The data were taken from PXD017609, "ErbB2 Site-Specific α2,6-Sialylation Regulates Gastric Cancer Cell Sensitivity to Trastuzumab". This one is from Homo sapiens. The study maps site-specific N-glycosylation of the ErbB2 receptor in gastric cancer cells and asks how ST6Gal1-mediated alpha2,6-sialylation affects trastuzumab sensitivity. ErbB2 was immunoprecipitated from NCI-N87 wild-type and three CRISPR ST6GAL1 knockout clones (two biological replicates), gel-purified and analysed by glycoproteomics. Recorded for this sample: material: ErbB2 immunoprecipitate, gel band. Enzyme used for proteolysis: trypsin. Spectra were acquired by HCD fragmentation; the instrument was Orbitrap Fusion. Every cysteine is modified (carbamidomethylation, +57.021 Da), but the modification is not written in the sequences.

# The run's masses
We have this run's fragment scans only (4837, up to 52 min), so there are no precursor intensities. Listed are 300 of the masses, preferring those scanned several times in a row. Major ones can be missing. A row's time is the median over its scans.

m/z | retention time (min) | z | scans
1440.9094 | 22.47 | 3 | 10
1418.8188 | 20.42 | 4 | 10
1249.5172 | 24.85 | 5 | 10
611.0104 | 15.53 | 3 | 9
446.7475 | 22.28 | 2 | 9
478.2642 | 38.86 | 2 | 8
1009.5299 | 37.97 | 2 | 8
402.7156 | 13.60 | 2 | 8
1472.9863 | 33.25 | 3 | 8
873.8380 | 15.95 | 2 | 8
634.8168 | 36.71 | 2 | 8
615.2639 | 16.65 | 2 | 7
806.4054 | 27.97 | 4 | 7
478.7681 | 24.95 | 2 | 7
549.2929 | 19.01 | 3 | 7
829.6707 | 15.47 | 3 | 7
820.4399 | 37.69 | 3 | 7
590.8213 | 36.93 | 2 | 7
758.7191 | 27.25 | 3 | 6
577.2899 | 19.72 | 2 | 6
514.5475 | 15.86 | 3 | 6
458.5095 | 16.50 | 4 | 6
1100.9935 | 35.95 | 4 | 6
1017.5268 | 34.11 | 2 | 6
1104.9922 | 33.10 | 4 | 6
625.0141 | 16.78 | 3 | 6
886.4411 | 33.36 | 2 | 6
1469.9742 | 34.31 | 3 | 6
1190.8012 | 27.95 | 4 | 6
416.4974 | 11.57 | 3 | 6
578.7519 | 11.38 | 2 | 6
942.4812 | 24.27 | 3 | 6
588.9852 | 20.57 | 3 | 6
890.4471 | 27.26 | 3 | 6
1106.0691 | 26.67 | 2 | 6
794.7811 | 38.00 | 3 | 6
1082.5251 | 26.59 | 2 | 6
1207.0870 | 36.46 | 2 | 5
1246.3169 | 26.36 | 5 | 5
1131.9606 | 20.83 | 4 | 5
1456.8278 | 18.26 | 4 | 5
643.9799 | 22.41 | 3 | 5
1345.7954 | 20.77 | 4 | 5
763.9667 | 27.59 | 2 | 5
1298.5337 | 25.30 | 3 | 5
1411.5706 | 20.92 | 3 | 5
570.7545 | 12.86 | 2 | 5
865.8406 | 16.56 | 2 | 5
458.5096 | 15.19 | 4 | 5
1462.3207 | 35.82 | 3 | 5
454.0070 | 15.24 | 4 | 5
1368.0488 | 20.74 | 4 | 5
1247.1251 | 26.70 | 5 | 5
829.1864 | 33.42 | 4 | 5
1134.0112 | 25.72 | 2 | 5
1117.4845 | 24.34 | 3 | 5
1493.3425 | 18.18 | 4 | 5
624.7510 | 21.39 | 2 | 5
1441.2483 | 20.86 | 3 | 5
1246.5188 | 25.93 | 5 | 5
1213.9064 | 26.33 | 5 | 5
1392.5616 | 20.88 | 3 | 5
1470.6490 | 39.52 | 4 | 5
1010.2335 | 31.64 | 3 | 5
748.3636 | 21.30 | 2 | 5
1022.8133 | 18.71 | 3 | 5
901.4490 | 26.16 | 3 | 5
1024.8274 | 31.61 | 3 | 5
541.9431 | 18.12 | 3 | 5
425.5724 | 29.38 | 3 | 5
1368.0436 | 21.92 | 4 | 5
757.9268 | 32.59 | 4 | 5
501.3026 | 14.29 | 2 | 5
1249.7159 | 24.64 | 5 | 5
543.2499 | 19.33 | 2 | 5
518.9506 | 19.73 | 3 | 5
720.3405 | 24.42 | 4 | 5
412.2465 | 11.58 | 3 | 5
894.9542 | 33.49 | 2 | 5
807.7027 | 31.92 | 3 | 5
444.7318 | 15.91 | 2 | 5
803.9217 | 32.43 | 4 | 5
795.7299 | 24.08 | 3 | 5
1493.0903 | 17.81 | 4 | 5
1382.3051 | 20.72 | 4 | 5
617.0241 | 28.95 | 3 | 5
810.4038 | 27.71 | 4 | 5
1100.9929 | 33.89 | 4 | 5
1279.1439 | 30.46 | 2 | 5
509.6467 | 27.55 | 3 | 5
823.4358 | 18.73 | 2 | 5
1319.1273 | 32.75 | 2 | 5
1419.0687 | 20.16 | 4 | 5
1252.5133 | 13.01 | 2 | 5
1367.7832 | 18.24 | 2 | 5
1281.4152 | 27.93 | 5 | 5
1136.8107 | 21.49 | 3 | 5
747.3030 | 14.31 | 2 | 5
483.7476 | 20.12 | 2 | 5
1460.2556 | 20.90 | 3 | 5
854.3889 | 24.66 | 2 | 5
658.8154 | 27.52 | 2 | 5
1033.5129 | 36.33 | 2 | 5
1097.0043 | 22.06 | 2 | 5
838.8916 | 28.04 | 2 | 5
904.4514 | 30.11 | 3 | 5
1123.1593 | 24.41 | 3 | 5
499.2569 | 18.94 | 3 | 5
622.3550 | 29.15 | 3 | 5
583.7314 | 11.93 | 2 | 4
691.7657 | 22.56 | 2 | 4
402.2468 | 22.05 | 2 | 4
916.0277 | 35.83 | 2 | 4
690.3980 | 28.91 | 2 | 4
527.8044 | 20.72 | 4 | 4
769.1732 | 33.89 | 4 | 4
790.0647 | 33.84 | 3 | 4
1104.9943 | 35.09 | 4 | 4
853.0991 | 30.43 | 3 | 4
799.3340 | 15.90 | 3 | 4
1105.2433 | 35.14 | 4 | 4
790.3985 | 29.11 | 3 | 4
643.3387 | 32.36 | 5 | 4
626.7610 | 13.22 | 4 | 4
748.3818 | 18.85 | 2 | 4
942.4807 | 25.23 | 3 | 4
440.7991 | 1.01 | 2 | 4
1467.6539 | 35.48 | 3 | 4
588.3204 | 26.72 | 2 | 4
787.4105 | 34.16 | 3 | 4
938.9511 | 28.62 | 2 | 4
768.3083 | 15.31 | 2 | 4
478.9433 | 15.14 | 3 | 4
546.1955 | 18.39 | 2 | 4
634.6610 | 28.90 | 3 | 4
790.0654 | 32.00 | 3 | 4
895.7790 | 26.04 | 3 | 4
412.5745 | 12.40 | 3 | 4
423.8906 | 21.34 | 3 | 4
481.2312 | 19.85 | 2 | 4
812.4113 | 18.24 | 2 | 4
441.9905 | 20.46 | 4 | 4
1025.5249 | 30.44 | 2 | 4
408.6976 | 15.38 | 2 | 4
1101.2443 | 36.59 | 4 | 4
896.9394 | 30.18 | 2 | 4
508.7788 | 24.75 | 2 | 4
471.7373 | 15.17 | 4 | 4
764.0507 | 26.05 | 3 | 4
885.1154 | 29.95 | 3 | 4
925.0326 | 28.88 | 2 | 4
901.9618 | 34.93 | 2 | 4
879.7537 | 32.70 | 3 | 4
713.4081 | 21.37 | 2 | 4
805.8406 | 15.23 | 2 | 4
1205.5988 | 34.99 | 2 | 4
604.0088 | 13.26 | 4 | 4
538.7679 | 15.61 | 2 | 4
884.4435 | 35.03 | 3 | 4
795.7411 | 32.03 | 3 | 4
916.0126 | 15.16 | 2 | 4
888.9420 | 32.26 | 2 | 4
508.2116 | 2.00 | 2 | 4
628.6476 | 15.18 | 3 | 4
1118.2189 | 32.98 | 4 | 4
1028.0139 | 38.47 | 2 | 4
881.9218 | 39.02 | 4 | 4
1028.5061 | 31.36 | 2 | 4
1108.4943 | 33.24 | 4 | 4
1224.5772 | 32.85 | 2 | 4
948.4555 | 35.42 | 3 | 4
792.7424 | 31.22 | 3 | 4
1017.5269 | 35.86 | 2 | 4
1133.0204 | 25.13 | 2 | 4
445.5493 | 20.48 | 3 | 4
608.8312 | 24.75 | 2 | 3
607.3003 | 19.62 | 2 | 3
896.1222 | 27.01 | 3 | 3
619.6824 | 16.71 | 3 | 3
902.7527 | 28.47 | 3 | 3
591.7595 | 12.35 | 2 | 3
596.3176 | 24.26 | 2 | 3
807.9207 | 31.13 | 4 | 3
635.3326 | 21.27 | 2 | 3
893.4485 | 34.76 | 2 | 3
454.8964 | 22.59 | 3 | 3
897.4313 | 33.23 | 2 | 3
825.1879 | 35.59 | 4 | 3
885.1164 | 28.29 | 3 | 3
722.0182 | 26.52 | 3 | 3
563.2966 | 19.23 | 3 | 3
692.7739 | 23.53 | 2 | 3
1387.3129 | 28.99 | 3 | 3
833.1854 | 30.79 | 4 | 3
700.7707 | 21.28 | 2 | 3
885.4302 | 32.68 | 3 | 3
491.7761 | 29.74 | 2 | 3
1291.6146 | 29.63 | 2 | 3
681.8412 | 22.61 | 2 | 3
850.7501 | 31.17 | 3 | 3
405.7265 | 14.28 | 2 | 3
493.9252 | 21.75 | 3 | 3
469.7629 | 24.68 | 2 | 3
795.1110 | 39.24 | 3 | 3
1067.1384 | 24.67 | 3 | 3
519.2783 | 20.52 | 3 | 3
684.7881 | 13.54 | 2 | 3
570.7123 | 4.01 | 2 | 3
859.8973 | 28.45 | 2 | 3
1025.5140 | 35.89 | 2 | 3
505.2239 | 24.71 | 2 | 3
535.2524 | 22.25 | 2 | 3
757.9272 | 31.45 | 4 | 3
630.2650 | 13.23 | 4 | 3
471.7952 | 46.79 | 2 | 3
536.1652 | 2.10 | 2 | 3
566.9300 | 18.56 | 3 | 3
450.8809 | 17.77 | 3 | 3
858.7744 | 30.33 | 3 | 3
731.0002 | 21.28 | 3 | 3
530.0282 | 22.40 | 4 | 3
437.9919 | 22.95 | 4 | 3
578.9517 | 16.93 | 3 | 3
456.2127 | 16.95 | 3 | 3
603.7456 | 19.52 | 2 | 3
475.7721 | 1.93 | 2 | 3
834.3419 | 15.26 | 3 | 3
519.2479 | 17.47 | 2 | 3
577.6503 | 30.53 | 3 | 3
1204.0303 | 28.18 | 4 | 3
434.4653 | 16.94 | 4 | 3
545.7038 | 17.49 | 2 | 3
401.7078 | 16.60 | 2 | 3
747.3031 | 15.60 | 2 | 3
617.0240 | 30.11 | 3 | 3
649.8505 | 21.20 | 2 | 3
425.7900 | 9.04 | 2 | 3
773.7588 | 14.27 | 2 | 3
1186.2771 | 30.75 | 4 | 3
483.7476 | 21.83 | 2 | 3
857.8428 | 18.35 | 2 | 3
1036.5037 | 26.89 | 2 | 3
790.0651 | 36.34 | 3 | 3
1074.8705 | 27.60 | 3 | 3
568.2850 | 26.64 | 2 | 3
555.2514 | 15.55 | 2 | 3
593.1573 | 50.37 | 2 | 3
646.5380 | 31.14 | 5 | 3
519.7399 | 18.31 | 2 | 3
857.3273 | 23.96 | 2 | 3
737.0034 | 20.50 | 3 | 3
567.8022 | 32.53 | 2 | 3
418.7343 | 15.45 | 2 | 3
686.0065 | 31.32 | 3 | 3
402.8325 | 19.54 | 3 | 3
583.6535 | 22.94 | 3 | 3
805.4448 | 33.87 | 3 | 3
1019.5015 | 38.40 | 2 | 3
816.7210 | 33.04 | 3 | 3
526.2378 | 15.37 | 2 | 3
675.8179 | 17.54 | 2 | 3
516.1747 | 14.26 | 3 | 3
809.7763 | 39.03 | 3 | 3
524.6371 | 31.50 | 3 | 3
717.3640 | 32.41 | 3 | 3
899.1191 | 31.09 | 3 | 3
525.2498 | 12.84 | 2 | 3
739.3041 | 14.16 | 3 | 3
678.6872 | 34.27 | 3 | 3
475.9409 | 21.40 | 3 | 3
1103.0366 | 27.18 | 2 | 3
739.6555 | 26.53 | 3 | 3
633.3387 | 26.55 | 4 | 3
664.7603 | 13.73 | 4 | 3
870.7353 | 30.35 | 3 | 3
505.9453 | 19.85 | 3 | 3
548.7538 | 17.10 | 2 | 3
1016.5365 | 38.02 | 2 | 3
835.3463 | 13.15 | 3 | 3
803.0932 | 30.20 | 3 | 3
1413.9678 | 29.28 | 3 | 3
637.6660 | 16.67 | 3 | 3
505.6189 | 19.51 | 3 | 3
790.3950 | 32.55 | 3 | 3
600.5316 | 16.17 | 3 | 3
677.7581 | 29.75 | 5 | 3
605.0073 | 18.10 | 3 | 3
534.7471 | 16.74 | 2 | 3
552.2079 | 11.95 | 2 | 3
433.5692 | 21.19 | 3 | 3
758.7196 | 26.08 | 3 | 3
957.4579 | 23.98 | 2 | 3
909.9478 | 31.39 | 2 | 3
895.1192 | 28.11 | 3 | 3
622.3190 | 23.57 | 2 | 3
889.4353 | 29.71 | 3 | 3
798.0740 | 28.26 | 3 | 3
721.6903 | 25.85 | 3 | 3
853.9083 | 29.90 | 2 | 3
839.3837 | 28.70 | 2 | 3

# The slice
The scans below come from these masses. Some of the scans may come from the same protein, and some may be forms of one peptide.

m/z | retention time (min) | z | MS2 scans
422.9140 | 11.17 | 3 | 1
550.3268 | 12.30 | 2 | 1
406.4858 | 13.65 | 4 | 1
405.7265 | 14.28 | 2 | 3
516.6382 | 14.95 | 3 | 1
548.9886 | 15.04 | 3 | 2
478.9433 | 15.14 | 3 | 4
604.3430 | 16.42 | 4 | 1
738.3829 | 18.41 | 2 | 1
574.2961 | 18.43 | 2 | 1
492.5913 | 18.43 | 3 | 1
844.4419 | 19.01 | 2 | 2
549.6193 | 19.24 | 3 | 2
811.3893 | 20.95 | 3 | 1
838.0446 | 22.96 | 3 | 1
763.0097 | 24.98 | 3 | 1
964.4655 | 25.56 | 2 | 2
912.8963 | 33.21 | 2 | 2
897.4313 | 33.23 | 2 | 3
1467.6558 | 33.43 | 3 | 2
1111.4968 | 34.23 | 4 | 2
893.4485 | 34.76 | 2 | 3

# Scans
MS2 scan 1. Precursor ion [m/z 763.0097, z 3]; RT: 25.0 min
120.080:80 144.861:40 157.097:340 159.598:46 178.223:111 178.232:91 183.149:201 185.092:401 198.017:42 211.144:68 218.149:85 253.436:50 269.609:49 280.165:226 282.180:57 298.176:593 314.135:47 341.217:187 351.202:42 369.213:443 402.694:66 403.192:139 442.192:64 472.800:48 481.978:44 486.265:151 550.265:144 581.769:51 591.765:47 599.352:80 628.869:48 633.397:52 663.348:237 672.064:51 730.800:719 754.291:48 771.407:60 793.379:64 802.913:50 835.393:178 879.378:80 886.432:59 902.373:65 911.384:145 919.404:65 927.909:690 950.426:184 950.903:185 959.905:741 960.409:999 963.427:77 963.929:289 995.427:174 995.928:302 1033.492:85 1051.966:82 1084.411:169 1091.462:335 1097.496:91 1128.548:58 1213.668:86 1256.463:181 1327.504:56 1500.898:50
Peptide: SPLAPSEGAGSDVFDGDLGM(+15.99)GAAK with a sodium ion in place of a proton (+21.982 Da) (unlocalised) (40%)
Source protein: Receptor tyrosine-protein kinase erbB-2 (ERBB2, P04626), if the peptide is right
What each peak is: 120.080: immonium F, 157.097: a(2)+, 183.149: PL-CO internal, 185.092: b(2)+, 211.144: PL internal, 218.149: y(2)+, 280.165: b(3)-H2O+, 282.180: PLA internal, 298.176: b(3)+, 341.217: a(4)+, 351.202: b(4)-H2O+, 369.213: b(4)+, 486.265: y(6)-CH4SO+, 550.265: y(6)+, 599.352: y(7)-CH4SO+, 663.348: y(7)+, 835.393: y(9)+, 879.378: y(19)-CH4SO++, 902.373: y(19)-H2O++, 911.384: y(19)++, 927.909: y(20)-CH4SO++, 950.426: y(10)+, 950.903: y(20)-H2O++, 959.905: y(20)++, 960.409: y(20)++ isotope, 963.427: y(21)-CH4SO++, 995.427: y(21)++, 995.928: y(21)++ isotope, 1033.492: y(11)-CH4SO+, 1051.966: y(22)++, 1091.462: b(12)+, 1097.496: y(11)+

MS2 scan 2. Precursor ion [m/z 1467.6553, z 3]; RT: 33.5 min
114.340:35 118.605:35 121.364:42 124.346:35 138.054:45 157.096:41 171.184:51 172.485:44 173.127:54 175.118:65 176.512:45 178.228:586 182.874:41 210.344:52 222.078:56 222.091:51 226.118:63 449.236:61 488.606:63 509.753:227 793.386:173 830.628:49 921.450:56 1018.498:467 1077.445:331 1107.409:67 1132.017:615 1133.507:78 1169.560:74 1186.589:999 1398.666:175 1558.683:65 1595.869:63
Peptide: SLLEDDDM(+15.99)GDLVDAEEYLVPQQGFFCPDPAPGAGGMVHHR (90%)
Source protein: Receptor tyrosine-protein kinase erbB-2 (ERBB2, P04626)
What each peak is: 173.127: a(2)+, 175.118: y(1)+, 226.118: PQ internal, 449.236: y(3)+, 509.753: y(10)++, 793.386: y(7)+, 921.450: y(9)+, 1018.498: y(10)+, 1107.409: b(10)+, 1132.017: y(21)++, 1169.560: y(12)-NH3+, 1186.589: y(12)+, 1398.666: y(14)+, 1558.683: y(15)+

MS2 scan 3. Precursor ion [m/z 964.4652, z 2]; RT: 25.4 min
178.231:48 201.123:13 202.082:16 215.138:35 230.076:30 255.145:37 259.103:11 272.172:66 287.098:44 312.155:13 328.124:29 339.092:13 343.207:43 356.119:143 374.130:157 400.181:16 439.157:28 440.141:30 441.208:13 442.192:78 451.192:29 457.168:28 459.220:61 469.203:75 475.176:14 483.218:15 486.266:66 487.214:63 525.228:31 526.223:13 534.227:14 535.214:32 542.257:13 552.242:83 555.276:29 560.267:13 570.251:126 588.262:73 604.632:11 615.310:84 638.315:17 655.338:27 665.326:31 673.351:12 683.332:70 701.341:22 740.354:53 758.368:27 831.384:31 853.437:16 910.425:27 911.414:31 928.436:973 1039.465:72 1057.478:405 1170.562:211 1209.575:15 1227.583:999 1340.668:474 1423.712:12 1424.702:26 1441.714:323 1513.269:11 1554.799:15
Peptide: SGGGDLTLGLEPSEEE(+14.02)APR (85%)
Source protein: Receptor tyrosine-protein kinase erbB-2 (ERBB2, P04626)
What each peak is: 202.082: b(3)+, 215.138: LT internal, 230.076: GGD internal, 255.145: y(2)-NH3+, 259.103: b(4)+, 272.172: y(2)+, 287.098: GGGD internal, 312.155: E(+14.02)AP internal, 343.207: y(3)+, 356.119: b(5)-H2O+, 374.130: b(5)+, 459.220: a(6)+, 469.203: b(6)-H2O+, 486.266: y(4)+, 487.214: b(6)+, 560.267: a(7)+, 570.251: b(7)-H2O+, 588.262: b(7)+, 615.310: y(5)+, 673.351: a(8)+, 683.332: b(8)-H2O+, 701.341: b(8)+, 740.354: b(9)-H2O+, 758.368: b(9)+, 831.384: y(7)+, 853.437: b(10)-H2O+, 910.425: y(8)-H2O+, 911.414: y(8)-NH3+, 928.436: y(8)+, 1039.465: y(9)-H2O+, 1057.478: y(9)+, 1170.562: y(10)+, 1209.575: y(11)-H2O+, 1227.583: y(11)+, 1340.668: y(12)+, 1423.712: y(13)-H2O+, 1441.714: y(13)+, 1554.799: y(14)+

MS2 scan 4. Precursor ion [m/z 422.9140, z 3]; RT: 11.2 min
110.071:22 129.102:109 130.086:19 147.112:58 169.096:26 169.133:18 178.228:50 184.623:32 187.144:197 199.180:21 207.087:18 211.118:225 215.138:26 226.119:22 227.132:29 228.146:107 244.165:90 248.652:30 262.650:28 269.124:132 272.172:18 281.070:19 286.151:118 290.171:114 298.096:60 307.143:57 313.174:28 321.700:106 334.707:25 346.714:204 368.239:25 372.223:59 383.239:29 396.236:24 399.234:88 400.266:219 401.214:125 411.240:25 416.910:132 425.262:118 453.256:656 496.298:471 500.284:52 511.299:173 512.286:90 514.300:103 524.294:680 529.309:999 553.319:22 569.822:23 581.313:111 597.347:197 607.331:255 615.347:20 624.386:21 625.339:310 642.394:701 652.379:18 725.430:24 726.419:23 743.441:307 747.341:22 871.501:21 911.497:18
Peptide: ARPAGATLERPK (99%)
Source protein: Receptor tyrosine-protein kinase erbB-2 (ERBB2, P04626)
What each peak is: 129.102: y(1)-H2O+, 130.086: y(1)-NH3+, 147.112: y(1)+, 169.096: PA internal, 187.144: TL-CO internal, 211.118: b(2)-NH3+, 215.138: TL internal, 226.119: PAG internal, 227.132: b(5)++, 228.146: b(2)+, 244.165: y(2)+, 262.650: b(6)++, 286.151: ER internal, 313.174: b(7)++, 321.700: y(5)++, 368.239: a(4)+, 372.223: y(6)++, 383.239: y(3)-NH3+, 396.236: b(4)+, 399.234: y(11)+++, 400.266: y(3)+, 416.910: precursor-H2O+++, 425.262: a(5)+, 453.256: b(5)+, 496.298: a(6)+, 500.284: TLER internal, 511.299: y(4)-H2O+, 512.286: b(10)++, 524.294: b(6)+, 529.309: y(4)+, 597.347: a(7)+, 607.331: b(7)-H2O+, 624.386: y(5)-H2O+, 625.339: b(7)+, 642.394: y(5)+, 725.430: y(6)-H2O+, 726.419: y(6)-NH3+, 743.441: y(6)+, 871.501: y(8)+

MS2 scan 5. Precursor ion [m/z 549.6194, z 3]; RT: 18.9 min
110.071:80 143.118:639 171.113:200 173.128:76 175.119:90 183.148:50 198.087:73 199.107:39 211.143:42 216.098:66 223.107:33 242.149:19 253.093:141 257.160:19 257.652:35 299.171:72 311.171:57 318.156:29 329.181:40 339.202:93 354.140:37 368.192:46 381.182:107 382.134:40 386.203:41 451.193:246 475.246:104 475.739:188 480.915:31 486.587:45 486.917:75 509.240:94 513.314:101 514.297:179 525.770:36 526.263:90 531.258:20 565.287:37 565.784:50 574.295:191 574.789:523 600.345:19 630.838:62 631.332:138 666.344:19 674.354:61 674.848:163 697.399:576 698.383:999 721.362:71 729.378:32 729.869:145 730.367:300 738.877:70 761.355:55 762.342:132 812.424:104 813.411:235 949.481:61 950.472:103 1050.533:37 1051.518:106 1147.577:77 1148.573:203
Peptide: GLQSLPTHDPSPLQ(+0.98)R (85%)
Source protein: Receptor tyrosine-protein kinase erbB-2 (ERBB2, P04626)
What each peak is: 110.071: immonium H, 143.118: a(2)+, 171.113: b(2)+, 175.119: y(1)+, 183.148: LP-CO internal, 198.087: QS-H2O internal, 199.107: PT internal, 211.143: LP internal, 216.098: QS internal, 242.149: LQ internal, 253.093: HD internal, 257.652: y(4)++, 299.171: b(3)+, 311.171: LQS-H2O internal, 329.181: LQS internal, 354.140: THD internal, 368.192: b(4)-H2O+, 386.203: b(4)+, 451.193: PTHD internal, 475.246: b(9)++, 475.739: y(8)++, 514.297: y(4)+, 526.263: y(9)++, 565.784: y(10)-H2O++, 574.789: y(10)++, 631.332: y(11)++, 674.848: y(12)++, 698.383: y(6)+, 729.869: y(13)-H2O++, 730.367: y(13)-NH3++, 738.877: y(13)++, 813.411: y(7)+, 949.481: b(9)+, 950.472: y(8)+, 1051.518: y(9)+, 1148.573: y(10)+

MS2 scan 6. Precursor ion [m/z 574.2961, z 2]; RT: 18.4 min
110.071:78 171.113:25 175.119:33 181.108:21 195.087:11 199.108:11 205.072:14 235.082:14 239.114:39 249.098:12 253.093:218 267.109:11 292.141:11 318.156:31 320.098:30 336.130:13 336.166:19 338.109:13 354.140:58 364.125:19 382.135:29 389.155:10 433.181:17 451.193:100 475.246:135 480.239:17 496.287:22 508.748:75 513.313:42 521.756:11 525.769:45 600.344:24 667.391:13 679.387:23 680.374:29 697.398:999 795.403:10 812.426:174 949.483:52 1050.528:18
Peptide: PTHDPSPLQR (99%)
Source protein: Receptor tyrosine-protein kinase erbB-2 (ERBB2, P04626)
What each peak is: 110.071: immonium H, 171.113: a(2)+, 175.119: y(1)+, 199.108: b(2)+, 239.114: TH internal, 253.093: HD internal, 318.156: b(3)-H2O+, 336.130: THD-H2O internal, 336.166: b(3)+, 354.140: THD internal, 433.181: b(4)-H2O+, 451.193: b(4)+, 475.246: y(8)++, 496.287: y(4)-NH3+, 513.313: y(4)+, 525.769: y(9)++, 600.344: y(5)+, 679.387: y(6)-H2O+, 680.374: y(6)-NH3+, 697.398: y(6)+, 795.403: y(7)-NH3+, 812.426: y(7)+, 949.483: y(8)+, 1050.528: y(9)+

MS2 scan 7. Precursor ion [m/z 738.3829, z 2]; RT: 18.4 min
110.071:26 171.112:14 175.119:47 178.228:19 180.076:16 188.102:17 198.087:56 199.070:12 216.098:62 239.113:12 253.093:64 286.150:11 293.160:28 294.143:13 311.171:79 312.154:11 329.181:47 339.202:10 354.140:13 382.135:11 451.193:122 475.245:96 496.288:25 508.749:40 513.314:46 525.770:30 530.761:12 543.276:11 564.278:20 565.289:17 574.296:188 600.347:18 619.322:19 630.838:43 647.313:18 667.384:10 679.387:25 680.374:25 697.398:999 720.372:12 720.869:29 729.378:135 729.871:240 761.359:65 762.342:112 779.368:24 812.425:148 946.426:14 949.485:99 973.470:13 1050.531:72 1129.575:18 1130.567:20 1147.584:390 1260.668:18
Compared with scan 6, the neutral mass is about 328.17 Da heavier. Recurring here: that scan's y(4)+, y(5)+, y(6)+, y(7)+, y(8)+, y(8)++, y(9)+ and y(9)++. Moved by the same mass: scan 6's b(4)+ to 779.368 (b(7)+ here).
Peptide: QSLPTHDPSPLQR (99%)
Source protein: Receptor tyrosine-protein kinase erbB-2 (ERBB2, P04626)
What each peak is: 110.071: immonium H, 175.119: y(1)+, 188.102: a(2)+, 198.087: b(2)-H2O+, 199.070: b(2)-NH3+, 216.098: b(2)+, 239.113: TH internal, 253.093: HD internal, 286.150: y(2)-NH3+, 311.171: b(3)-H2O+, 312.154: b(3)-NH3+, 329.181: b(3)+, 339.202: PLQ internal, 354.140: THD internal, 451.193: PTHD internal, 475.245: y(8)++, 496.288: y(4)-NH3+, 513.314: y(4)+, 525.770: y(9)++, 530.761: b(10)++, 565.289: y(10)-H2O++, 574.296: y(10)++, 600.347: y(5)+, 630.838: y(11)++, 647.313: b(6)-NH3+, 679.387: y(6)-H2O+, 680.374: y(6)-NH3+, 697.398: y(6)+, 729.378: precursor-H2O++, 729.871: precursor-NH3++, 761.359: b(7)-H2O+, 762.342: b(7)-NH3+, 779.368: b(7)+, 812.425: y(7)+, 946.426: b(9)-NH3+, 949.485: y(8)+, 1050.531: y(9)+, 1129.575: y(10)-H2O+, 1130.567: y(10)-NH3+, 1147.584: y(10)+, 1260.668: y(11)+

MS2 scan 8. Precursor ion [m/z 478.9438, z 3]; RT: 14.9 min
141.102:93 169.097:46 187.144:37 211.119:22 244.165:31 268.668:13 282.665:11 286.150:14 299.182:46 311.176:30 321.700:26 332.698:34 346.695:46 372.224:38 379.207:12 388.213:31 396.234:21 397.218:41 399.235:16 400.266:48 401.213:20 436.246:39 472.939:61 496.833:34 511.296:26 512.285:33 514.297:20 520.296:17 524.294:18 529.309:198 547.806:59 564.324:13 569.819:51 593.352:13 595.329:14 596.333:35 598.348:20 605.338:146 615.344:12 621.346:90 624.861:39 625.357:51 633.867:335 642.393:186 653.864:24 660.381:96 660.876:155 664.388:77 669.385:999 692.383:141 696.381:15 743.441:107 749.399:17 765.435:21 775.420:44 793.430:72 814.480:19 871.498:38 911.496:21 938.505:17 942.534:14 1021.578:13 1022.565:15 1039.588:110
Compared with scan 4, the neutral mass is about 168.09 Da heavier. Shared peaks include that scan's y(3)+, y(4)+, y(5)+, y(5)++, y(6)+, y(6)++, y(8)+ and y(11)+++. Moved by the same mass, divided by the ion's charge: scan 4's b(2)+ to 396.234 (b(4)+ here), b(4)+ to 564.324 (b(6)+ here), b(5)+ to 621.346 (b(7)+ here), b(5)++ to 311.176 (b(7)++ here), b(6)+ to 692.383 (b(8)+ here).
Peptide: PAARPAGATLERPK (99%)
Source protein: Receptor tyrosine-protein kinase erbB-2 (ERBB2, P04626)
What each peak is: 141.102: a(2)+, 169.097: b(2)+, 244.165: y(2)+, 282.665: b(6)++, 286.150: ER internal, 299.182: AAR internal, 311.176: b(7)++, 321.700: y(5)++, 346.695: b(8)++, 372.224: y(6)++, 379.207: b(4)-NH3+, 388.213: b(9)-H2O++, 396.234: b(4)+, 397.218: b(9)++, 399.235: y(11)+++, 400.266: y(3)+, 472.939: precursor-H2O+++, 511.296: y(4)-H2O+, 512.285: y(4)-NH3+, 520.296: y(10)++, 529.309: y(4)+, 564.324: b(6)+, 593.352: a(7)+, 596.333: b(12)++, 598.348: y(11)++, 621.346: b(7)+, 624.861: y(12)-H2O++, 625.357: y(12)-H2O++ isotope, 633.867: y(12)++, 642.393: y(5)+, 660.381: y(13)-H2O++, 660.876: y(13)-NH3++, 664.388: a(8)+, 669.385: y(13)++, 692.383: b(8)+, 743.441: y(6)+, 765.435: a(9)+, 775.420: b(9)-H2O+, 793.430: b(9)+, 814.480: y(7)+, 871.498: y(8)+, 942.534: y(9)+, 1021.578: y(10)-H2O+, 1022.565: y(10)-NH3+, 1039.588: y(10)+

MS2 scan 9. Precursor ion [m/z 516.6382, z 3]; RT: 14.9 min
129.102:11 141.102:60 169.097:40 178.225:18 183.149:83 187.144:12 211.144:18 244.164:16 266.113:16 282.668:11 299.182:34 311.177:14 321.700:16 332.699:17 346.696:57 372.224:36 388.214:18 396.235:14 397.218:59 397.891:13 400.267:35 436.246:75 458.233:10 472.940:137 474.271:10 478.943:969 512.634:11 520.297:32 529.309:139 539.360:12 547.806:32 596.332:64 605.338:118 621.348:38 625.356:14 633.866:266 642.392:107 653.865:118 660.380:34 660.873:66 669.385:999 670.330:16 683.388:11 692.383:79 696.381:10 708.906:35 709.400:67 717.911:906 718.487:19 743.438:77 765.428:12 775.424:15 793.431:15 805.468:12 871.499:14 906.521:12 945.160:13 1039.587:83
Compared with scan 8, the neutral mass is about 113.08 Da heavier. Shared peaks include scan 8's y(5)++, y(6)+, y(6)++, y(8)+, y(10)+, y(10)++, y(12)++ and y(13)++. Shifted by that mass: that scan's b(8)+ to 805.468 (b(9)+ here), b(9)+ to 906.521 (b(10)+ here).
Peptide: LPAARPAGATLERPK (99%)
Source protein: Receptor tyrosine-protein kinase erbB-2 (ERBB2, P04626)
What each peak is: 129.102: y(1)-H2O+, 141.102: PA-CO internal, 169.097: PA internal, 183.149: a(2)+, 211.144: b(2)+, 244.164: y(2)+, 299.182: AAR internal, 321.700: y(5)++, 372.224: y(6)++, 396.235: PAAR internal, 400.267: y(3)+, 478.943: y(14)+++, 520.297: y(10)++, 529.309: y(4)+, 633.866: y(12)++, 642.392: y(5)+, 660.380: b(7)-NH3+, 660.873: y(13)-NH3++, 669.385: y(13)++, 708.906: y(14)-H2O++, 709.400: y(14)-NH3++, 717.911: y(14)++, 743.438: y(6)+, 805.468: b(9)+, 871.499: y(8)+, 906.521: b(10)+, 1039.587: y(10)+

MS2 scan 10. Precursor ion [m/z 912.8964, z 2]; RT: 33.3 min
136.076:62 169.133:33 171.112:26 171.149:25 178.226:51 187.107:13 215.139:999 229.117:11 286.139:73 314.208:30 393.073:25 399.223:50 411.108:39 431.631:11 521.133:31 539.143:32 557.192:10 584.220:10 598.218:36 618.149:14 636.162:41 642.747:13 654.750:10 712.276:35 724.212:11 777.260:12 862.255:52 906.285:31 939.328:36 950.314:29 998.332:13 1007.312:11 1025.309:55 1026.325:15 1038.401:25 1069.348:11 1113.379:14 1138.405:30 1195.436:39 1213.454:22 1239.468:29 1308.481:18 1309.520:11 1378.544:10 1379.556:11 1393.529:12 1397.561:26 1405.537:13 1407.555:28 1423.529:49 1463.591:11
Peptide: GTPTAENPEYLGLDVPV with an iron(III) ion in place of three protons (+52.911 Da) (unlocalised) (40%)
Source protein: Receptor tyrosine-protein kinase erbB-2 (ERBB2, P04626), if the peptide is right
What each peak is: 136.076: immonium Y, 171.112: LG internal, 215.139: y(2)+, 229.117: LD internal, 286.139: GLD internal, 314.208: y(3)+, 399.223: LGLD internal, 724.212: b(7)+, 950.314: b(9)+, 1113.379: b(10)+, 1378.544: b(13)-H2O+, 1379.556: b(13)-NH3+, 1397.561: y(12)+

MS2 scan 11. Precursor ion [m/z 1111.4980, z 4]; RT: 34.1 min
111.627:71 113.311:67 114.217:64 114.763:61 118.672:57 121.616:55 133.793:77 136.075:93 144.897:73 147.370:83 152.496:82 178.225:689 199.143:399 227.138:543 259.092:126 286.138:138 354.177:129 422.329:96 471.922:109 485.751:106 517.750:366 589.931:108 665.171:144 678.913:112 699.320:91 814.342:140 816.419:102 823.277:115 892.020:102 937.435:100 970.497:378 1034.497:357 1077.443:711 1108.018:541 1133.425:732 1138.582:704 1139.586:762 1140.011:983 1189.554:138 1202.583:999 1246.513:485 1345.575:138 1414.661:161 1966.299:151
Peptide: not identified

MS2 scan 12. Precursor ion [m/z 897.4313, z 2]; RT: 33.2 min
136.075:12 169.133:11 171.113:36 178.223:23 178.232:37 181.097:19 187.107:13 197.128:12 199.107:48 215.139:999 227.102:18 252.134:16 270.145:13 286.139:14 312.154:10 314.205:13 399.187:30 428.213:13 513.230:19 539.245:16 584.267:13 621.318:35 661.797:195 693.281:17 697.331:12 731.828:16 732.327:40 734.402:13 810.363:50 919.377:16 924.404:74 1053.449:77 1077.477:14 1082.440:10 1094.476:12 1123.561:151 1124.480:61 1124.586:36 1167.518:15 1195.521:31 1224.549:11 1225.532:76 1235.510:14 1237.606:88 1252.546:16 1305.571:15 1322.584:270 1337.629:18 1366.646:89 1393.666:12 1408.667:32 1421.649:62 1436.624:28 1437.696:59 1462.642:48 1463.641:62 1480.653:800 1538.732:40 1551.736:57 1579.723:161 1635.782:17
Peptide: GTPTAENPEYLGLDVPV plus a sodium ion in place of a proton (+21.982 Da), site not determined (90%)
Source protein: Receptor tyrosine-protein kinase erbB-2 (ERBB2, P04626)
What each peak is: 136.075: immonium Y, 171.113: LG internal, 181.097: TP-H2O internal, 197.128: y(2)-H2O+, 199.107: TP internal, 215.139: y(2)+, 252.134: PTA-H2O internal, 270.145: PTA internal, 286.139: GLD internal, 312.154: DVP internal, 314.205: y(3)+, 399.187: PTAE internal, 428.213: b(5)+, 513.230: PTAEN internal, 539.245: b(6)-H2O+, 919.377: b(9)+, 1082.440: b(10)+, 1123.561: y(10)+, 1195.521: b(11)+, 1224.549: a(12)+, 1235.510: b(12)-NH3+, 1237.606: y(11)+, 1252.546: b(12)+, 1366.646: y(12)+, 1437.696: y(13)+, 1462.642: b(14)-H2O+, 1463.641: b(14)-H2O+ isotope, 1480.653: b(14)+, 1538.732: y(14)+, 1551.736: a(15)+, 1579.723: b(15)+, 1635.782: y(15)+

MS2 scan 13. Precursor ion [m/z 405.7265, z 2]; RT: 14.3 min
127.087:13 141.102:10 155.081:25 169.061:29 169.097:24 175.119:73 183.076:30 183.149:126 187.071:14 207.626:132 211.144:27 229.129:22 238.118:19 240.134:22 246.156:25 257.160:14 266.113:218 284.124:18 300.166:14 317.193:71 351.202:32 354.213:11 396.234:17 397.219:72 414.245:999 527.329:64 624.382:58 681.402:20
Peptide: EGPLPAAR (99%)
Source protein: Receptor tyrosine-protein kinase erbB-2 (ERBB2, P04626)
What each peak is: 127.087: GP-CO internal, 141.102: PA-CO internal, 155.081: GP internal, 169.061: b(2)-H2O+, 169.097: PA internal, 175.119: y(1)+, 183.149: PL-CO internal, 187.071: b(2)+, 207.626: y(4)++, 211.144: PL internal, 229.129: y(2)-NH3+, 240.134: PAA internal, 246.156: y(2)+, 266.113: b(3)-H2O+, 284.124: b(3)+, 300.166: y(3)-NH3+, 317.193: y(3)+, 396.234: y(4)-H2O+, 414.245: y(4)+, 527.329: y(5)+, 624.382: y(6)+, 681.402: y(7)+

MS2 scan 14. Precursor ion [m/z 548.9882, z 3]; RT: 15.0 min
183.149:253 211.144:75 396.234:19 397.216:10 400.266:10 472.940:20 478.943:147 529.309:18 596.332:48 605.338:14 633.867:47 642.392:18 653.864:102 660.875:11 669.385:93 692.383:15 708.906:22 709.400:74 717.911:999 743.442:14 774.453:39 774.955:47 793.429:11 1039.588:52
Against scan 9, the neutral mass is about 97.05 Da heavier. The peaks in common include scan 9's y(4)+, y(5)+, y(6)+, y(10)+, y(12)++, y(13)++, y(14)++ and y(14)+++.
Peptide: PLPAARPAGATLERPK (99%)
Source protein: Receptor tyrosine-protein kinase erbB-2 (ERBB2, P04626)
What each peak is: 183.149: a(2)+, 211.144: b(2)+, 396.234: PAAR internal, 400.266: y(3)+, 478.943: y(14)+++, 529.309: y(4)+, 633.867: y(12)++, 642.392: y(5)+, 660.875: y(13)-NH3++, 669.385: y(13)++, 708.906: y(14)-H2O++, 709.400: y(14)-NH3++, 717.911: y(14)++, 743.442: y(6)+, 1039.588: y(10)+

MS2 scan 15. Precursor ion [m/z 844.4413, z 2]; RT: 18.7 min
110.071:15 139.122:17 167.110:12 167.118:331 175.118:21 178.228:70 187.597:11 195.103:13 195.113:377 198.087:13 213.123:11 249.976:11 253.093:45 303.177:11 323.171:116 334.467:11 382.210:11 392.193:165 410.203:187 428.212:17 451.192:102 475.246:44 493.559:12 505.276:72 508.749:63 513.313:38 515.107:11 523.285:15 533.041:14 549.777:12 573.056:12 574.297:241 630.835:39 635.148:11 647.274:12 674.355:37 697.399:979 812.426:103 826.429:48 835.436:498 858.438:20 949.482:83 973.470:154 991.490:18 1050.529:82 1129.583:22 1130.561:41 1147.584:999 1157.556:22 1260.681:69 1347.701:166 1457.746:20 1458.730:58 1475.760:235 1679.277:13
Against scan 7, this peptide measures about 212.12 Da heavier. Shared peaks include that scan's y(7)+, y(8)+, y(8)++, y(9)+, y(10)+, y(10)++, y(11)+ and y(11)++. Moved by the same mass: that scan's b(2)+ to 428.212 (b(4)+ here), b(7)+ to 991.490 (b(9)+ here).
Peptide: (+42.01)-GLQSLPTHDPSPLQR (50%)
Source protein: Receptor tyrosine-protein kinase erbB-2 (ERBB2, P04626), if the peptide is right
What each peak is: 110.071: immonium H, 175.118: y(1)+, 195.113: b(2)-H2O+, 213.123: b(2)+, 253.093: HD internal, 303.177: y(2)+, 323.171: b(3)-H2O+, 410.203: b(4)-H2O+, 428.212: b(4)+, 451.192: PTHD internal, 475.246: y(8)++, 513.313: y(4)+, 523.285: b(5)-H2O+, 574.297: y(10)++, 630.835: y(11)++, 674.355: y(12)++, 697.399: y(6)+, 812.426: y(7)+, 835.436: precursor-H2O++, 858.438: b(8)-H2O+, 949.482: y(8)+, 973.470: b(9)-H2O+, 991.490: b(9)+, 1050.529: y(9)+, 1129.583: y(10)-H2O+, 1130.561: y(10)-NH3+, 1147.584: y(10)+, 1157.556: b(11)-H2O+, 1260.681: y(11)+, 1347.701: y(12)+, 1457.746: y(13)-H2O+, 1458.730: y(13)-NH3+, 1475.760: y(13)+

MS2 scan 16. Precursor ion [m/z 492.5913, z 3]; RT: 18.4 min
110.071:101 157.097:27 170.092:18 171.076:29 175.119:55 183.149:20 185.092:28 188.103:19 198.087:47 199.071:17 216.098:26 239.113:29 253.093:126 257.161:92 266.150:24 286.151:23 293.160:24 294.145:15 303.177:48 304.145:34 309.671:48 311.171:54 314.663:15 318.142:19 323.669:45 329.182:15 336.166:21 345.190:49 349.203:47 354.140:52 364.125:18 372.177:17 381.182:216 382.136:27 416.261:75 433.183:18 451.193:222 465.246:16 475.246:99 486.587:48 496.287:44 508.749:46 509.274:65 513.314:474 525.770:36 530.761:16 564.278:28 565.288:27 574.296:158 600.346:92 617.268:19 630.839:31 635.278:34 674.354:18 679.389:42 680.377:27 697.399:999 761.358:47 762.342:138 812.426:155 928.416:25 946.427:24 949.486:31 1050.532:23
Same neutral mass as scan 7, in a different charge state and at about the same time. The peaks in common include scan 7's y(6)+, y(7)+, y(8)+, y(8)++, y(9)+, y(9)++, y(10)++ and y(11)++.
Peptide: QSLPTHDPSPLQR (99%)
Source protein: Receptor tyrosine-protein kinase erbB-2 (ERBB2, P04626)
What each peak is: 110.071: immonium H, 157.097: PS-CO internal, 175.119: y(1)+, 185.092: PS internal, 188.103: a(2)+, 198.087: b(2)-H2O+, 199.071: b(2)-NH3+, 216.098: b(2)+, 239.113: TH internal, 253.093: HD internal, 257.161: y(4)++, 286.151: y(2)-NH3+, 303.177: y(2)+, 311.171: b(3)-H2O+, 323.669: b(6)-H2O++, 329.182: b(3)+, 336.166: PTH internal, 349.203: y(6)++, 354.140: THD internal, 381.182: b(7)-H2O++, 416.261: y(3)+, 451.193: PTHD internal, 475.246: y(8)++, 486.587: precursor-H2O+++, 496.287: y(4)-NH3+, 509.274: b(5)-H2O+, 513.314: y(4)+, 525.770: y(9)++, 530.761: b(10)++, 565.288: y(10)-H2O++, 574.296: y(10)++, 600.346: y(5)+, 630.839: y(11)++, 635.278: PTHDPS internal, 674.354: y(12)++, 679.389: y(6)-H2O+, 680.377: y(6)-NH3+, 697.399: y(6)+, 761.358: b(7)-H2O+, 762.342: b(7)-NH3+, 812.426: y(7)+, 946.427: b(9)-NH3+, 949.486: y(8)+, 1050.532: y(9)+

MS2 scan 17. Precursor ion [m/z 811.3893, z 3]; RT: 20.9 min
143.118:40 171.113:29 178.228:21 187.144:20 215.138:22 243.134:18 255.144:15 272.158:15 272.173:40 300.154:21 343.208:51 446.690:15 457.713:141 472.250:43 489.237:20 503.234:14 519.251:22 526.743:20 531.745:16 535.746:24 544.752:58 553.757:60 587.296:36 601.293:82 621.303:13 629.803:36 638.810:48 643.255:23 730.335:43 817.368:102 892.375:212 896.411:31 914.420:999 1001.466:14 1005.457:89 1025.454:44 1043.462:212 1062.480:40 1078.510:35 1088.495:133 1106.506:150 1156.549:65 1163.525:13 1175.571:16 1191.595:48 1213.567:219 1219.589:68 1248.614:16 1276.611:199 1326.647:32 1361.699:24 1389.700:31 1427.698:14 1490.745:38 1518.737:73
Peptide: SSSTRSGGGDLTLGLEPSEEEAPR (99%)
Source protein: Receptor tyrosine-protein kinase erbB-2 (ERBB2, P04626)
What each peak is: 143.118: LG-CO internal, 171.113: LG internal, 187.144: LT-CO internal, 215.138: LT internal, 243.134: LE internal, 255.144: y(2)-NH3+, 272.158: TLG internal, 272.173: y(2)+, 300.154: GLE internal, 343.208: y(3)+, 446.690: b(10)++, 457.713: y(8)++, 472.250: y(4)+, 503.234: b(11)++, 519.251: b(5)+, 544.752: b(12)-H2O++, 553.757: b(12)++, 601.293: y(5)+, 629.803: b(14)-H2O++, 638.810: b(14)++, 643.255: PSEEEA internal, 730.335: y(6)+, 817.368: y(7)+, 892.375: b(10)+, 896.411: y(8)-H2O+, 914.420: y(8)+, 1005.457: b(11)+, 1025.454: y(9)-H2O+, 1043.462: y(9)+, 1078.510: a(12)+, 1088.495: b(12)-H2O+, 1106.506: b(12)+, 1156.549: y(10)+, 1191.595: a(13)+, 1213.567: y(11)+, 1219.589: b(13)+, 1248.614: a(14)+, 1276.611: b(14)+, 1326.647: y(12)+, 1361.699: a(15)+, 1389.700: b(15)+, 1427.698: y(13)+, 1490.745: a(16)+, 1518.737: b(16)+

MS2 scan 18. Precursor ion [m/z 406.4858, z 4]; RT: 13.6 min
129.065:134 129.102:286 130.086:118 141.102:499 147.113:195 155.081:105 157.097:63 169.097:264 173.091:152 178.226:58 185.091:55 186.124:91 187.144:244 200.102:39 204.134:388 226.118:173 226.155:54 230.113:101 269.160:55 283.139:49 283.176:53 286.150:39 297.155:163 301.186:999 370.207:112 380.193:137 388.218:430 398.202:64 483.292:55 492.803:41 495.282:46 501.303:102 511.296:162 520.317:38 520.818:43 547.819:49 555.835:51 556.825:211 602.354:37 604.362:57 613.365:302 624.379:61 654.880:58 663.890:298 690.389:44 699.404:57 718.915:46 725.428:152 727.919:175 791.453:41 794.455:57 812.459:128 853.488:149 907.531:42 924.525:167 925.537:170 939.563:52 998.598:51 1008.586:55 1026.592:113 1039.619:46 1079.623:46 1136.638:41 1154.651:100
Peptide: PAGATLERPKTLSPGK (99%)
Source protein: Receptor tyrosine-protein kinase erbB-2 (ERBB2, P04626)
What each peak is: 129.065: AG internal, 129.102: y(1)-H2O+, 130.086: y(1)-NH3+, 141.102: a(2)+, 147.113: y(1)+, 155.081: PG internal, 157.097: SP-CO internal, 169.097: b(2)+, 173.091: AT internal, 185.091: SP internal, 186.124: y(2)-H2O+, 200.102: AGA internal, 204.134: y(2)+, 226.118: b(3)+, 226.155: PK internal, 230.113: GAT internal, 269.160: a(4)+, 283.176: y(3)-H2O+, 286.150: ER internal, 297.155: b(4)+, 301.186: y(3)+, 370.207: y(4)-H2O+, 380.193: b(5)-H2O+, 388.218: y(4)+, 398.202: b(5)+, 483.292: y(5)-H2O+, 501.303: y(5)+, 511.296: ERPK internal, 547.819: y(10)-H2O++, 556.825: y(10)++, 602.354: y(6)+, 604.362: y(11)-H2O++, 613.365: y(11)++, 654.880: y(12)-H2O++, 663.890: y(12)++, 699.404: y(13)++, 718.915: y(14)-H2O++, 727.919: y(14)++

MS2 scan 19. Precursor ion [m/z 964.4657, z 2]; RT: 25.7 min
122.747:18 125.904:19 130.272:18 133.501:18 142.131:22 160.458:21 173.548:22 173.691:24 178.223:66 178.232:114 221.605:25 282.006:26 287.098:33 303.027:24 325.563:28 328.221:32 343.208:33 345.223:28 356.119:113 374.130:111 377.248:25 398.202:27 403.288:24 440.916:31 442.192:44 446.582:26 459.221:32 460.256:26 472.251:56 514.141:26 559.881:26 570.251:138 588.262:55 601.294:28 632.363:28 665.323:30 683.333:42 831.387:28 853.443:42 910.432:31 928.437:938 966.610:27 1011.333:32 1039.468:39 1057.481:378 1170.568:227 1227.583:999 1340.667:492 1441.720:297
Same precursor as scan 3 and at about the same time. A modification may sit on another residue here, which would move the fragments between the two sites. Shared peaks include that scan's y(3)+, y(7)+, y(8)+, y(9)+, y(10)+, y(11)+, y(12)+ and y(13)+.
Peptide: SGGGDLTLGLEPSE(+14.02)EEAPR (85%)
Source protein: Receptor tyrosine-protein kinase erbB-2 (ERBB2, P04626)
What each peak is: 287.098: GGGD internal, 328.221: LTL internal, 343.208: y(3)+, 356.119: b(5)-H2O+, 374.130: b(5)+, 472.251: y(4)+, 570.251: b(7)-H2O+, 588.262: b(7)+, 601.294: y(5)+, 683.333: b(8)-H2O+, 831.387: y(7)+, 853.443: b(10)-H2O+, 910.432: y(8)-H2O+, 928.437: y(8)+, 1039.468: y(9)-H2O+, 1057.481: y(9)+, 1170.568: y(10)+, 1227.583: y(11)+, 1340.667: y(12)+, 1441.720: y(13)+

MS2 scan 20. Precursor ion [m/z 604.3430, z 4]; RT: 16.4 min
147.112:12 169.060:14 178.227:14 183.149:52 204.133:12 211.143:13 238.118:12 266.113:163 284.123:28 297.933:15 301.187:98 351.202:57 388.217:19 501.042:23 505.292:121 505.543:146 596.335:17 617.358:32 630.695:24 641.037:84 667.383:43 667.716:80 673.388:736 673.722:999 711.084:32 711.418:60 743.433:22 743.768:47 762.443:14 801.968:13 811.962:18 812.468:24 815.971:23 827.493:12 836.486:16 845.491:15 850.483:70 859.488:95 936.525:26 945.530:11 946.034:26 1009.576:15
Compared with scan 18, the neutral mass is about 791.43 Da heavier. Recurring here: scan 18's y(1)+, y(2)+, y(3)+ and y(4)+.
Peptide: EGPLPAARPAGATLERPKTLSPGK (99%)
Source protein: Receptor tyrosine-protein kinase erbB-2 (ERBB2, P04626)
What each peak is: 147.112: y(1)+, 169.060: b(2)-H2O+, 204.133: y(2)+, 266.113: b(3)-H2O+, 284.123: b(3)+, 301.187: y(3)+, 388.217: y(4)+, 617.358: y(18)+++, 641.037: y(19)+++, 673.388: y(20)+++, 673.722: y(20)+++ isotope, 711.084: y(21)+++, 711.418: y(21)+++ isotope, 743.433: y(22)+++, 743.768: y(22)+++ isotope, 762.443: y(23)+++, 811.962: y(16)++, 812.468: y(16)++ isotope, 827.493: y(8)+, 1009.576: y(20)++

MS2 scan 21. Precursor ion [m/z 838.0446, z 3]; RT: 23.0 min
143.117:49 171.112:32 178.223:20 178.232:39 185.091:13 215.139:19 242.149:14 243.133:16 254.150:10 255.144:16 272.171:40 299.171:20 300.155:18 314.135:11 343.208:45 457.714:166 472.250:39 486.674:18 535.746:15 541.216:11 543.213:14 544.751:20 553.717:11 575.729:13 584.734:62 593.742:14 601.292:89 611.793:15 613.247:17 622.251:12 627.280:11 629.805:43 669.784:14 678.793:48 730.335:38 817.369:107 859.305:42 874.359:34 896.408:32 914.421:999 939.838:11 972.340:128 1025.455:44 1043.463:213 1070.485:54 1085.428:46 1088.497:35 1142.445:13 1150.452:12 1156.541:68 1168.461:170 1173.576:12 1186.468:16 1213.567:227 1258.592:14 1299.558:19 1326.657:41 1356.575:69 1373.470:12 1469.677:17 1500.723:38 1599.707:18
Peptide: SS(+79.97)STRSGGGDLTLGLEPSEEEAPR (25%); or SSSTRS(+79.97)GGGDLTLGLEPSEEEAPR (25%); or SSS(+79.97)TRSGGGDLTLGLEPSEEEAPR (25%); or SSST(+79.97)RSGGGDLTLGLEPSEEEAPR (10%)
The fragments leave the site open.
Source protein: Receptor tyrosine-protein kinase erbB-2 (ERBB2, P04626)
What each peak is (first sequence): 143.117: LG-CO internal, 171.112: LG internal, 185.091: PS internal, 215.139: LT internal, 243.133: LE internal, 255.144: y(2)-NH3+, 272.171: y(2)+, 300.155: GLE internal, 314.135: EPS internal, 343.208: y(3)+, 457.714: y(8)++, 472.250: y(4)+, 486.674: b(10)++, 543.213: b(11)++, 544.751: b(12)-H3PO4++, 584.734: b(12)-H2O++, 593.742: b(12)++, 601.292: y(5)+, 629.805: b(14)-H3PO4++, 669.784: b(14)-H2O++, 678.793: b(14)++, 730.335: y(6)+, 817.369: y(7)+, 874.359: b(10)-H3PO4+, 896.408: y(8)-H2O+, 914.421: y(8)+, 972.340: b(10)+, 1025.455: y(9)-H2O+, 1043.463: y(9)+, 1085.428: b(11)+, 1088.497: b(12)-H3PO4+, 1156.541: y(10)+, 1168.461: b(12)-H2O+, 1186.468: b(12)+, 1213.567: y(11)+, 1258.592: b(14)-H3PO4+, 1299.558: b(13)+, 1326.657: y(12)+, 1356.575: b(14)+, 1469.677: b(15)+, 1500.723: b(16)-H3PO4+

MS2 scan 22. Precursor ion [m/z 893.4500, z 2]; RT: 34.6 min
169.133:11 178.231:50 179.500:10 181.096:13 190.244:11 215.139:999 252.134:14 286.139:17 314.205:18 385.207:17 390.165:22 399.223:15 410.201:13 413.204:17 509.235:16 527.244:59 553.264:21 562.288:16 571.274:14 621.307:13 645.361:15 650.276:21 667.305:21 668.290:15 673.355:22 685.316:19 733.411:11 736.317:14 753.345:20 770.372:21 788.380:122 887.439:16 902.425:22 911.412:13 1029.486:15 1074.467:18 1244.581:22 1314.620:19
Peptide: GTPTAE(+14.02)NPEYLGLDVPV (40%)
Source protein: Receptor tyrosine-protein kinase erbB-2 (ERBB2, P04626), if the peptide is right
What each peak is: 215.139: y(2)+, 286.139: GLD internal, 314.205: y(3)+, 385.207: GLDV internal, 390.165: PEY internal, 399.223: LGLD internal, 410.201: b(5)-H2O+, 413.204: PTAE(+14.02) internal, 527.244: PTAE(+14.02)N internal, 553.264: b(6)-H2O+, 571.274: b(6)+, 667.305: b(7)-H2O+, 668.290: b(7)-NH3+, 673.355: PEYLGL internal, 685.316: b(7)+, 911.412: b(9)+, 1074.467: b(10)+, 1244.581: b(12)+

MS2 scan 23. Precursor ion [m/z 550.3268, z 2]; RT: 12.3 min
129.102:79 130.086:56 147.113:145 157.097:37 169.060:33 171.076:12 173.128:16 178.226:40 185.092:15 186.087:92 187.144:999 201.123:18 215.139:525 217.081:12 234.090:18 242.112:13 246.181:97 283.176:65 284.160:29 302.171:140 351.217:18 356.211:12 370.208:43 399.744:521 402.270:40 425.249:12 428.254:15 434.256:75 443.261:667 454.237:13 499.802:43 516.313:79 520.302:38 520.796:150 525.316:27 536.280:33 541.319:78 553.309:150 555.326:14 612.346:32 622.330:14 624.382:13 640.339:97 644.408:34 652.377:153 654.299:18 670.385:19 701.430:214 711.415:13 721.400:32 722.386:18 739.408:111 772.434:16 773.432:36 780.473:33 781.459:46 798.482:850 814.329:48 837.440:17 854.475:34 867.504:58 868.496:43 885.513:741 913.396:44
Peptide: TLSPGKNGVVK (99%)
Source protein: Receptor tyrosine-protein kinase erbB-2 (ERBB2, P04626)
What each peak is: 129.102: y(1)-H2O+, 130.086: y(1)-NH3+, 147.113: y(1)+, 157.097: GV internal, 173.128: LS-CO internal, 185.092: SP internal, 187.144: a(2)+, 201.123: LS internal, 215.139: b(2)+, 242.112: SPG internal, 246.181: y(2)+, 283.176: PGK internal, 284.160: b(3)-H2O+, 302.171: b(3)+, 351.217: y(7)++, 370.208: SPGK internal, 399.744: y(8)++, 402.270: y(4)+, 434.256: y(9)-H2O++, 443.261: y(9)++, 454.237: PGKNG internal, 499.802: y(10)++, 516.313: y(5)+, 541.319: precursor-H2O++, 553.309: PGKNGV internal, 644.408: y(6)+, 701.430: y(7)+, 781.459: y(8)-NH3+, 798.482: y(8)+, 837.440: b(9)-NH3+, 854.475: b(9)+, 867.504: y(9)-H2O+, 868.496: y(9)-NH3+, 885.513: y(9)+

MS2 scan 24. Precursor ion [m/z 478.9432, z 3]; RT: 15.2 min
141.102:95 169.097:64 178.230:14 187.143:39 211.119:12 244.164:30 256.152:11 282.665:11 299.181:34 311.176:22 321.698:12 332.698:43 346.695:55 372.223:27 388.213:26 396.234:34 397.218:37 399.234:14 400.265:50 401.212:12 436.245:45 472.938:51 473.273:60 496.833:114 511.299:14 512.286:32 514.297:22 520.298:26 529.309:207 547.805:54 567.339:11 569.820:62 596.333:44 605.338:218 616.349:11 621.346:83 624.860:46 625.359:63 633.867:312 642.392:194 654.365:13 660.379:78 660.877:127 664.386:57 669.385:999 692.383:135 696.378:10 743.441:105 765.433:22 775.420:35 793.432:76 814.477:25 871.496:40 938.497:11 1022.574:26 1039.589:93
The same precursor as scan 8 and at about the same time. Shared peaks include scan 8's y(6)++, y(7)+, y(8)+, y(10)+, y(10)++, y(11)+++, y(12)++ and y(13)++.
Peptide: PAARPAGATLERPK (99%)
Source protein: Receptor tyrosine-protein kinase erbB-2 (ERBB2, P04626)
What each peak is: 141.102: a(2)+, 169.097: b(2)+, 244.164: y(2)+, 256.152: y(4)-H2O++, 282.665: b(6)++, 299.181: AAR internal, 311.176: b(7)++, 321.698: y(5)++, 346.695: b(8)++, 372.223: y(6)++, 388.213: b(9)-H2O++, 396.234: b(4)+, 397.218: b(9)++, 399.234: y(11)+++, 400.265: y(3)+, 472.938: precursor-H2O+++, 473.273: precursor-NH3+++, 511.299: y(4)-H2O+, 512.286: y(4)-NH3+, 520.298: y(10)++, 529.309: y(4)+, 596.333: b(12)++, 621.346: b(7)+, 624.860: y(12)-H2O++, 625.359: y(12)-H2O++ isotope, 633.867: y(12)++, 642.392: y(5)+, 660.379: y(13)-H2O++, 660.877: y(13)-NH3++, 664.386: a(8)+, 669.385: y(13)++, 692.383: b(8)+, 743.441: y(6)+, 765.433: a(9)+, 775.420: b(9)-H2O+, 793.432: b(9)+, 814.477: y(7)+, 871.496: y(8)+, 1039.589: y(10)+

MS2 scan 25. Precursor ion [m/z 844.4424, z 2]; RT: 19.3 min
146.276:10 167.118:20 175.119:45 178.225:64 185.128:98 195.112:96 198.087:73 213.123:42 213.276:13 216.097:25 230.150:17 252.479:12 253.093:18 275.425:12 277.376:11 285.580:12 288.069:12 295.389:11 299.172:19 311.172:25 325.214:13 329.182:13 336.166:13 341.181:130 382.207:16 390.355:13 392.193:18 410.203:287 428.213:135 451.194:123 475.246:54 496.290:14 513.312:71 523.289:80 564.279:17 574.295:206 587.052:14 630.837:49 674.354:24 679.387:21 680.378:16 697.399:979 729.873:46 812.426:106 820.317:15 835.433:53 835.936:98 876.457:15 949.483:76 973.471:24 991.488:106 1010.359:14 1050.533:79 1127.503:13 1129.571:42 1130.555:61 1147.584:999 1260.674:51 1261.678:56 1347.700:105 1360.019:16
Against scan 16, this peptide measures about 212.12 Da heavier. The peaks in common include scan 16's y(6)+, y(7)+, y(8)+, y(8)++, y(9)+, y(10)++, y(11)++ and y(12)++. Moved by the same mass: scan 16's b(2)+ to 428.213 (b(4)+ here).
Peptide: (+42.01)-GLQSLPTHDPSPLQR (85%)
Source protein: Receptor tyrosine-protein kinase erbB-2 (ERBB2, P04626)
What each peak is: 175.119: y(1)+, 185.128: a(2)+, 195.112: b(2)-H2O+, 198.087: QS-H2O internal, 213.123: b(2)+, 216.097: QS internal, 253.093: HD internal, 311.172: LQS-H2O internal, 329.182: LQS internal, 336.166: PTH internal, 341.181: b(3)+, 410.203: b(4)-H2O+, 428.213: b(4)+, 451.194: PTHD internal, 475.246: y(8)++, 496.290: y(4)-NH3+, 513.312: y(4)+, 523.289: b(5)-H2O+, 574.295: y(10)++, 630.837: y(11)++, 674.354: y(12)++, 679.387: y(6)-H2O+, 680.378: y(6)-NH3+, 697.399: y(6)+, 729.873: y(13)-NH3++, 812.426: y(7)+, 835.433: precursor-H2O++, 835.936: precursor-NH3++, 876.457: b(8)+, 949.483: y(8)+, 973.471: b(9)-H2O+, 991.488: b(9)+, 1050.533: y(9)+, 1129.571: y(10)-H2O+, 1130.555: y(10)-NH3+, 1147.584: y(10)+, 1260.674: y(11)+, 1261.678: y(11)+ isotope, 1347.700: y(12)+

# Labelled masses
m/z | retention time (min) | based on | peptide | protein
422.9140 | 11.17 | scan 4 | ARPAGATLERPK | ERBB2
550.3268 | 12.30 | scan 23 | TLSPGKNGVVK | ERBB2
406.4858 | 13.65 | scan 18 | PAGATLERPKTLSPGK | ERBB2
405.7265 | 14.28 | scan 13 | EGPLPAAR | ERBB2
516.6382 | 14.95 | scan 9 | LPAARPAGATLERPK | ERBB2
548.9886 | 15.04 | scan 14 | PLPAARPAGATLERPK | ERBB2
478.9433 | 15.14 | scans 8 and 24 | PAARPAGATLERPK | ERBB2
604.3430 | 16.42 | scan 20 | EGPLPAARPAGATLERPKTLSPGK | ERBB2
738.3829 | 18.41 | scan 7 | QSLPTHDPSPLQR | ERBB2
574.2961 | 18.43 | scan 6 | PTHDPSPLQR | ERBB2
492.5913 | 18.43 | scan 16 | QSLPTHDPSPLQR | ERBB2
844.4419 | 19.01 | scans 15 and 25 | (+42.01)-GLQSLPTHDPSPLQR | ERBB2
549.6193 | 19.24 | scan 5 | GLQSLPTHDPSPLQ(+0.98)R | ERBB2
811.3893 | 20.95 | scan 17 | SSSTRSGGGDLTLGLEPSEEEAPR | ERBB2
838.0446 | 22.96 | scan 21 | SS(+79.97)STRSGGGDLTLGLEPSEEEAPR (site uncertain) | ERBB2
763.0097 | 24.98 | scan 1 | SPLAPSEGAGSDVFDGDLGM(+15.99)GAAK with a sodium ion in place of a proton (+21.982 Da); the site is not settled (only a guess) | ERBB2, if the peptide is right
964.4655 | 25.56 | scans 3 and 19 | SGGGDLTLGLEPSEEE(+14.02)APR | ERBB2
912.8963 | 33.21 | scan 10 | GTPTAENPEYLGLDVPV + an iron(III) ion in place of three protons (+52.911 Da) (site open) (only a guess) | ERBB2, if the peptide is right
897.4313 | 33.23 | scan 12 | GTPTAENPEYLGLDVPV with a sodium ion in place of a proton (+21.982 Da); the site is not settled | ERBB2
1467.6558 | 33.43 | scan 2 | SLLEDDDM(+15.99)GDLVDAEEYLVPQQGFFCPDPAPGAGGMVHHR | ERBB2
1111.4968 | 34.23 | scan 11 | unknown | -
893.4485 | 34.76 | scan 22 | GTPTAE(+14.02)NPEYLGLDVPV (only a guess) | ERBB2, if the peptide is right

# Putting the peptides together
- Scans 2, 3, 4, 5, 6, 7, 8, 9, 12, 13, 14, 16, 17, 18, 19, 20, 21, 23, 24 and 25: 15 peptides of Receptor tyrosine-protein kinase erbB-2 (ERBB2, P04626). These scans cover residues 1007-1046, 1049-1072, 1097-1111, 1154-1182 and 1239-1255 of its 1255 residues. Scans 1, 10, 15 and 22 may belong here too.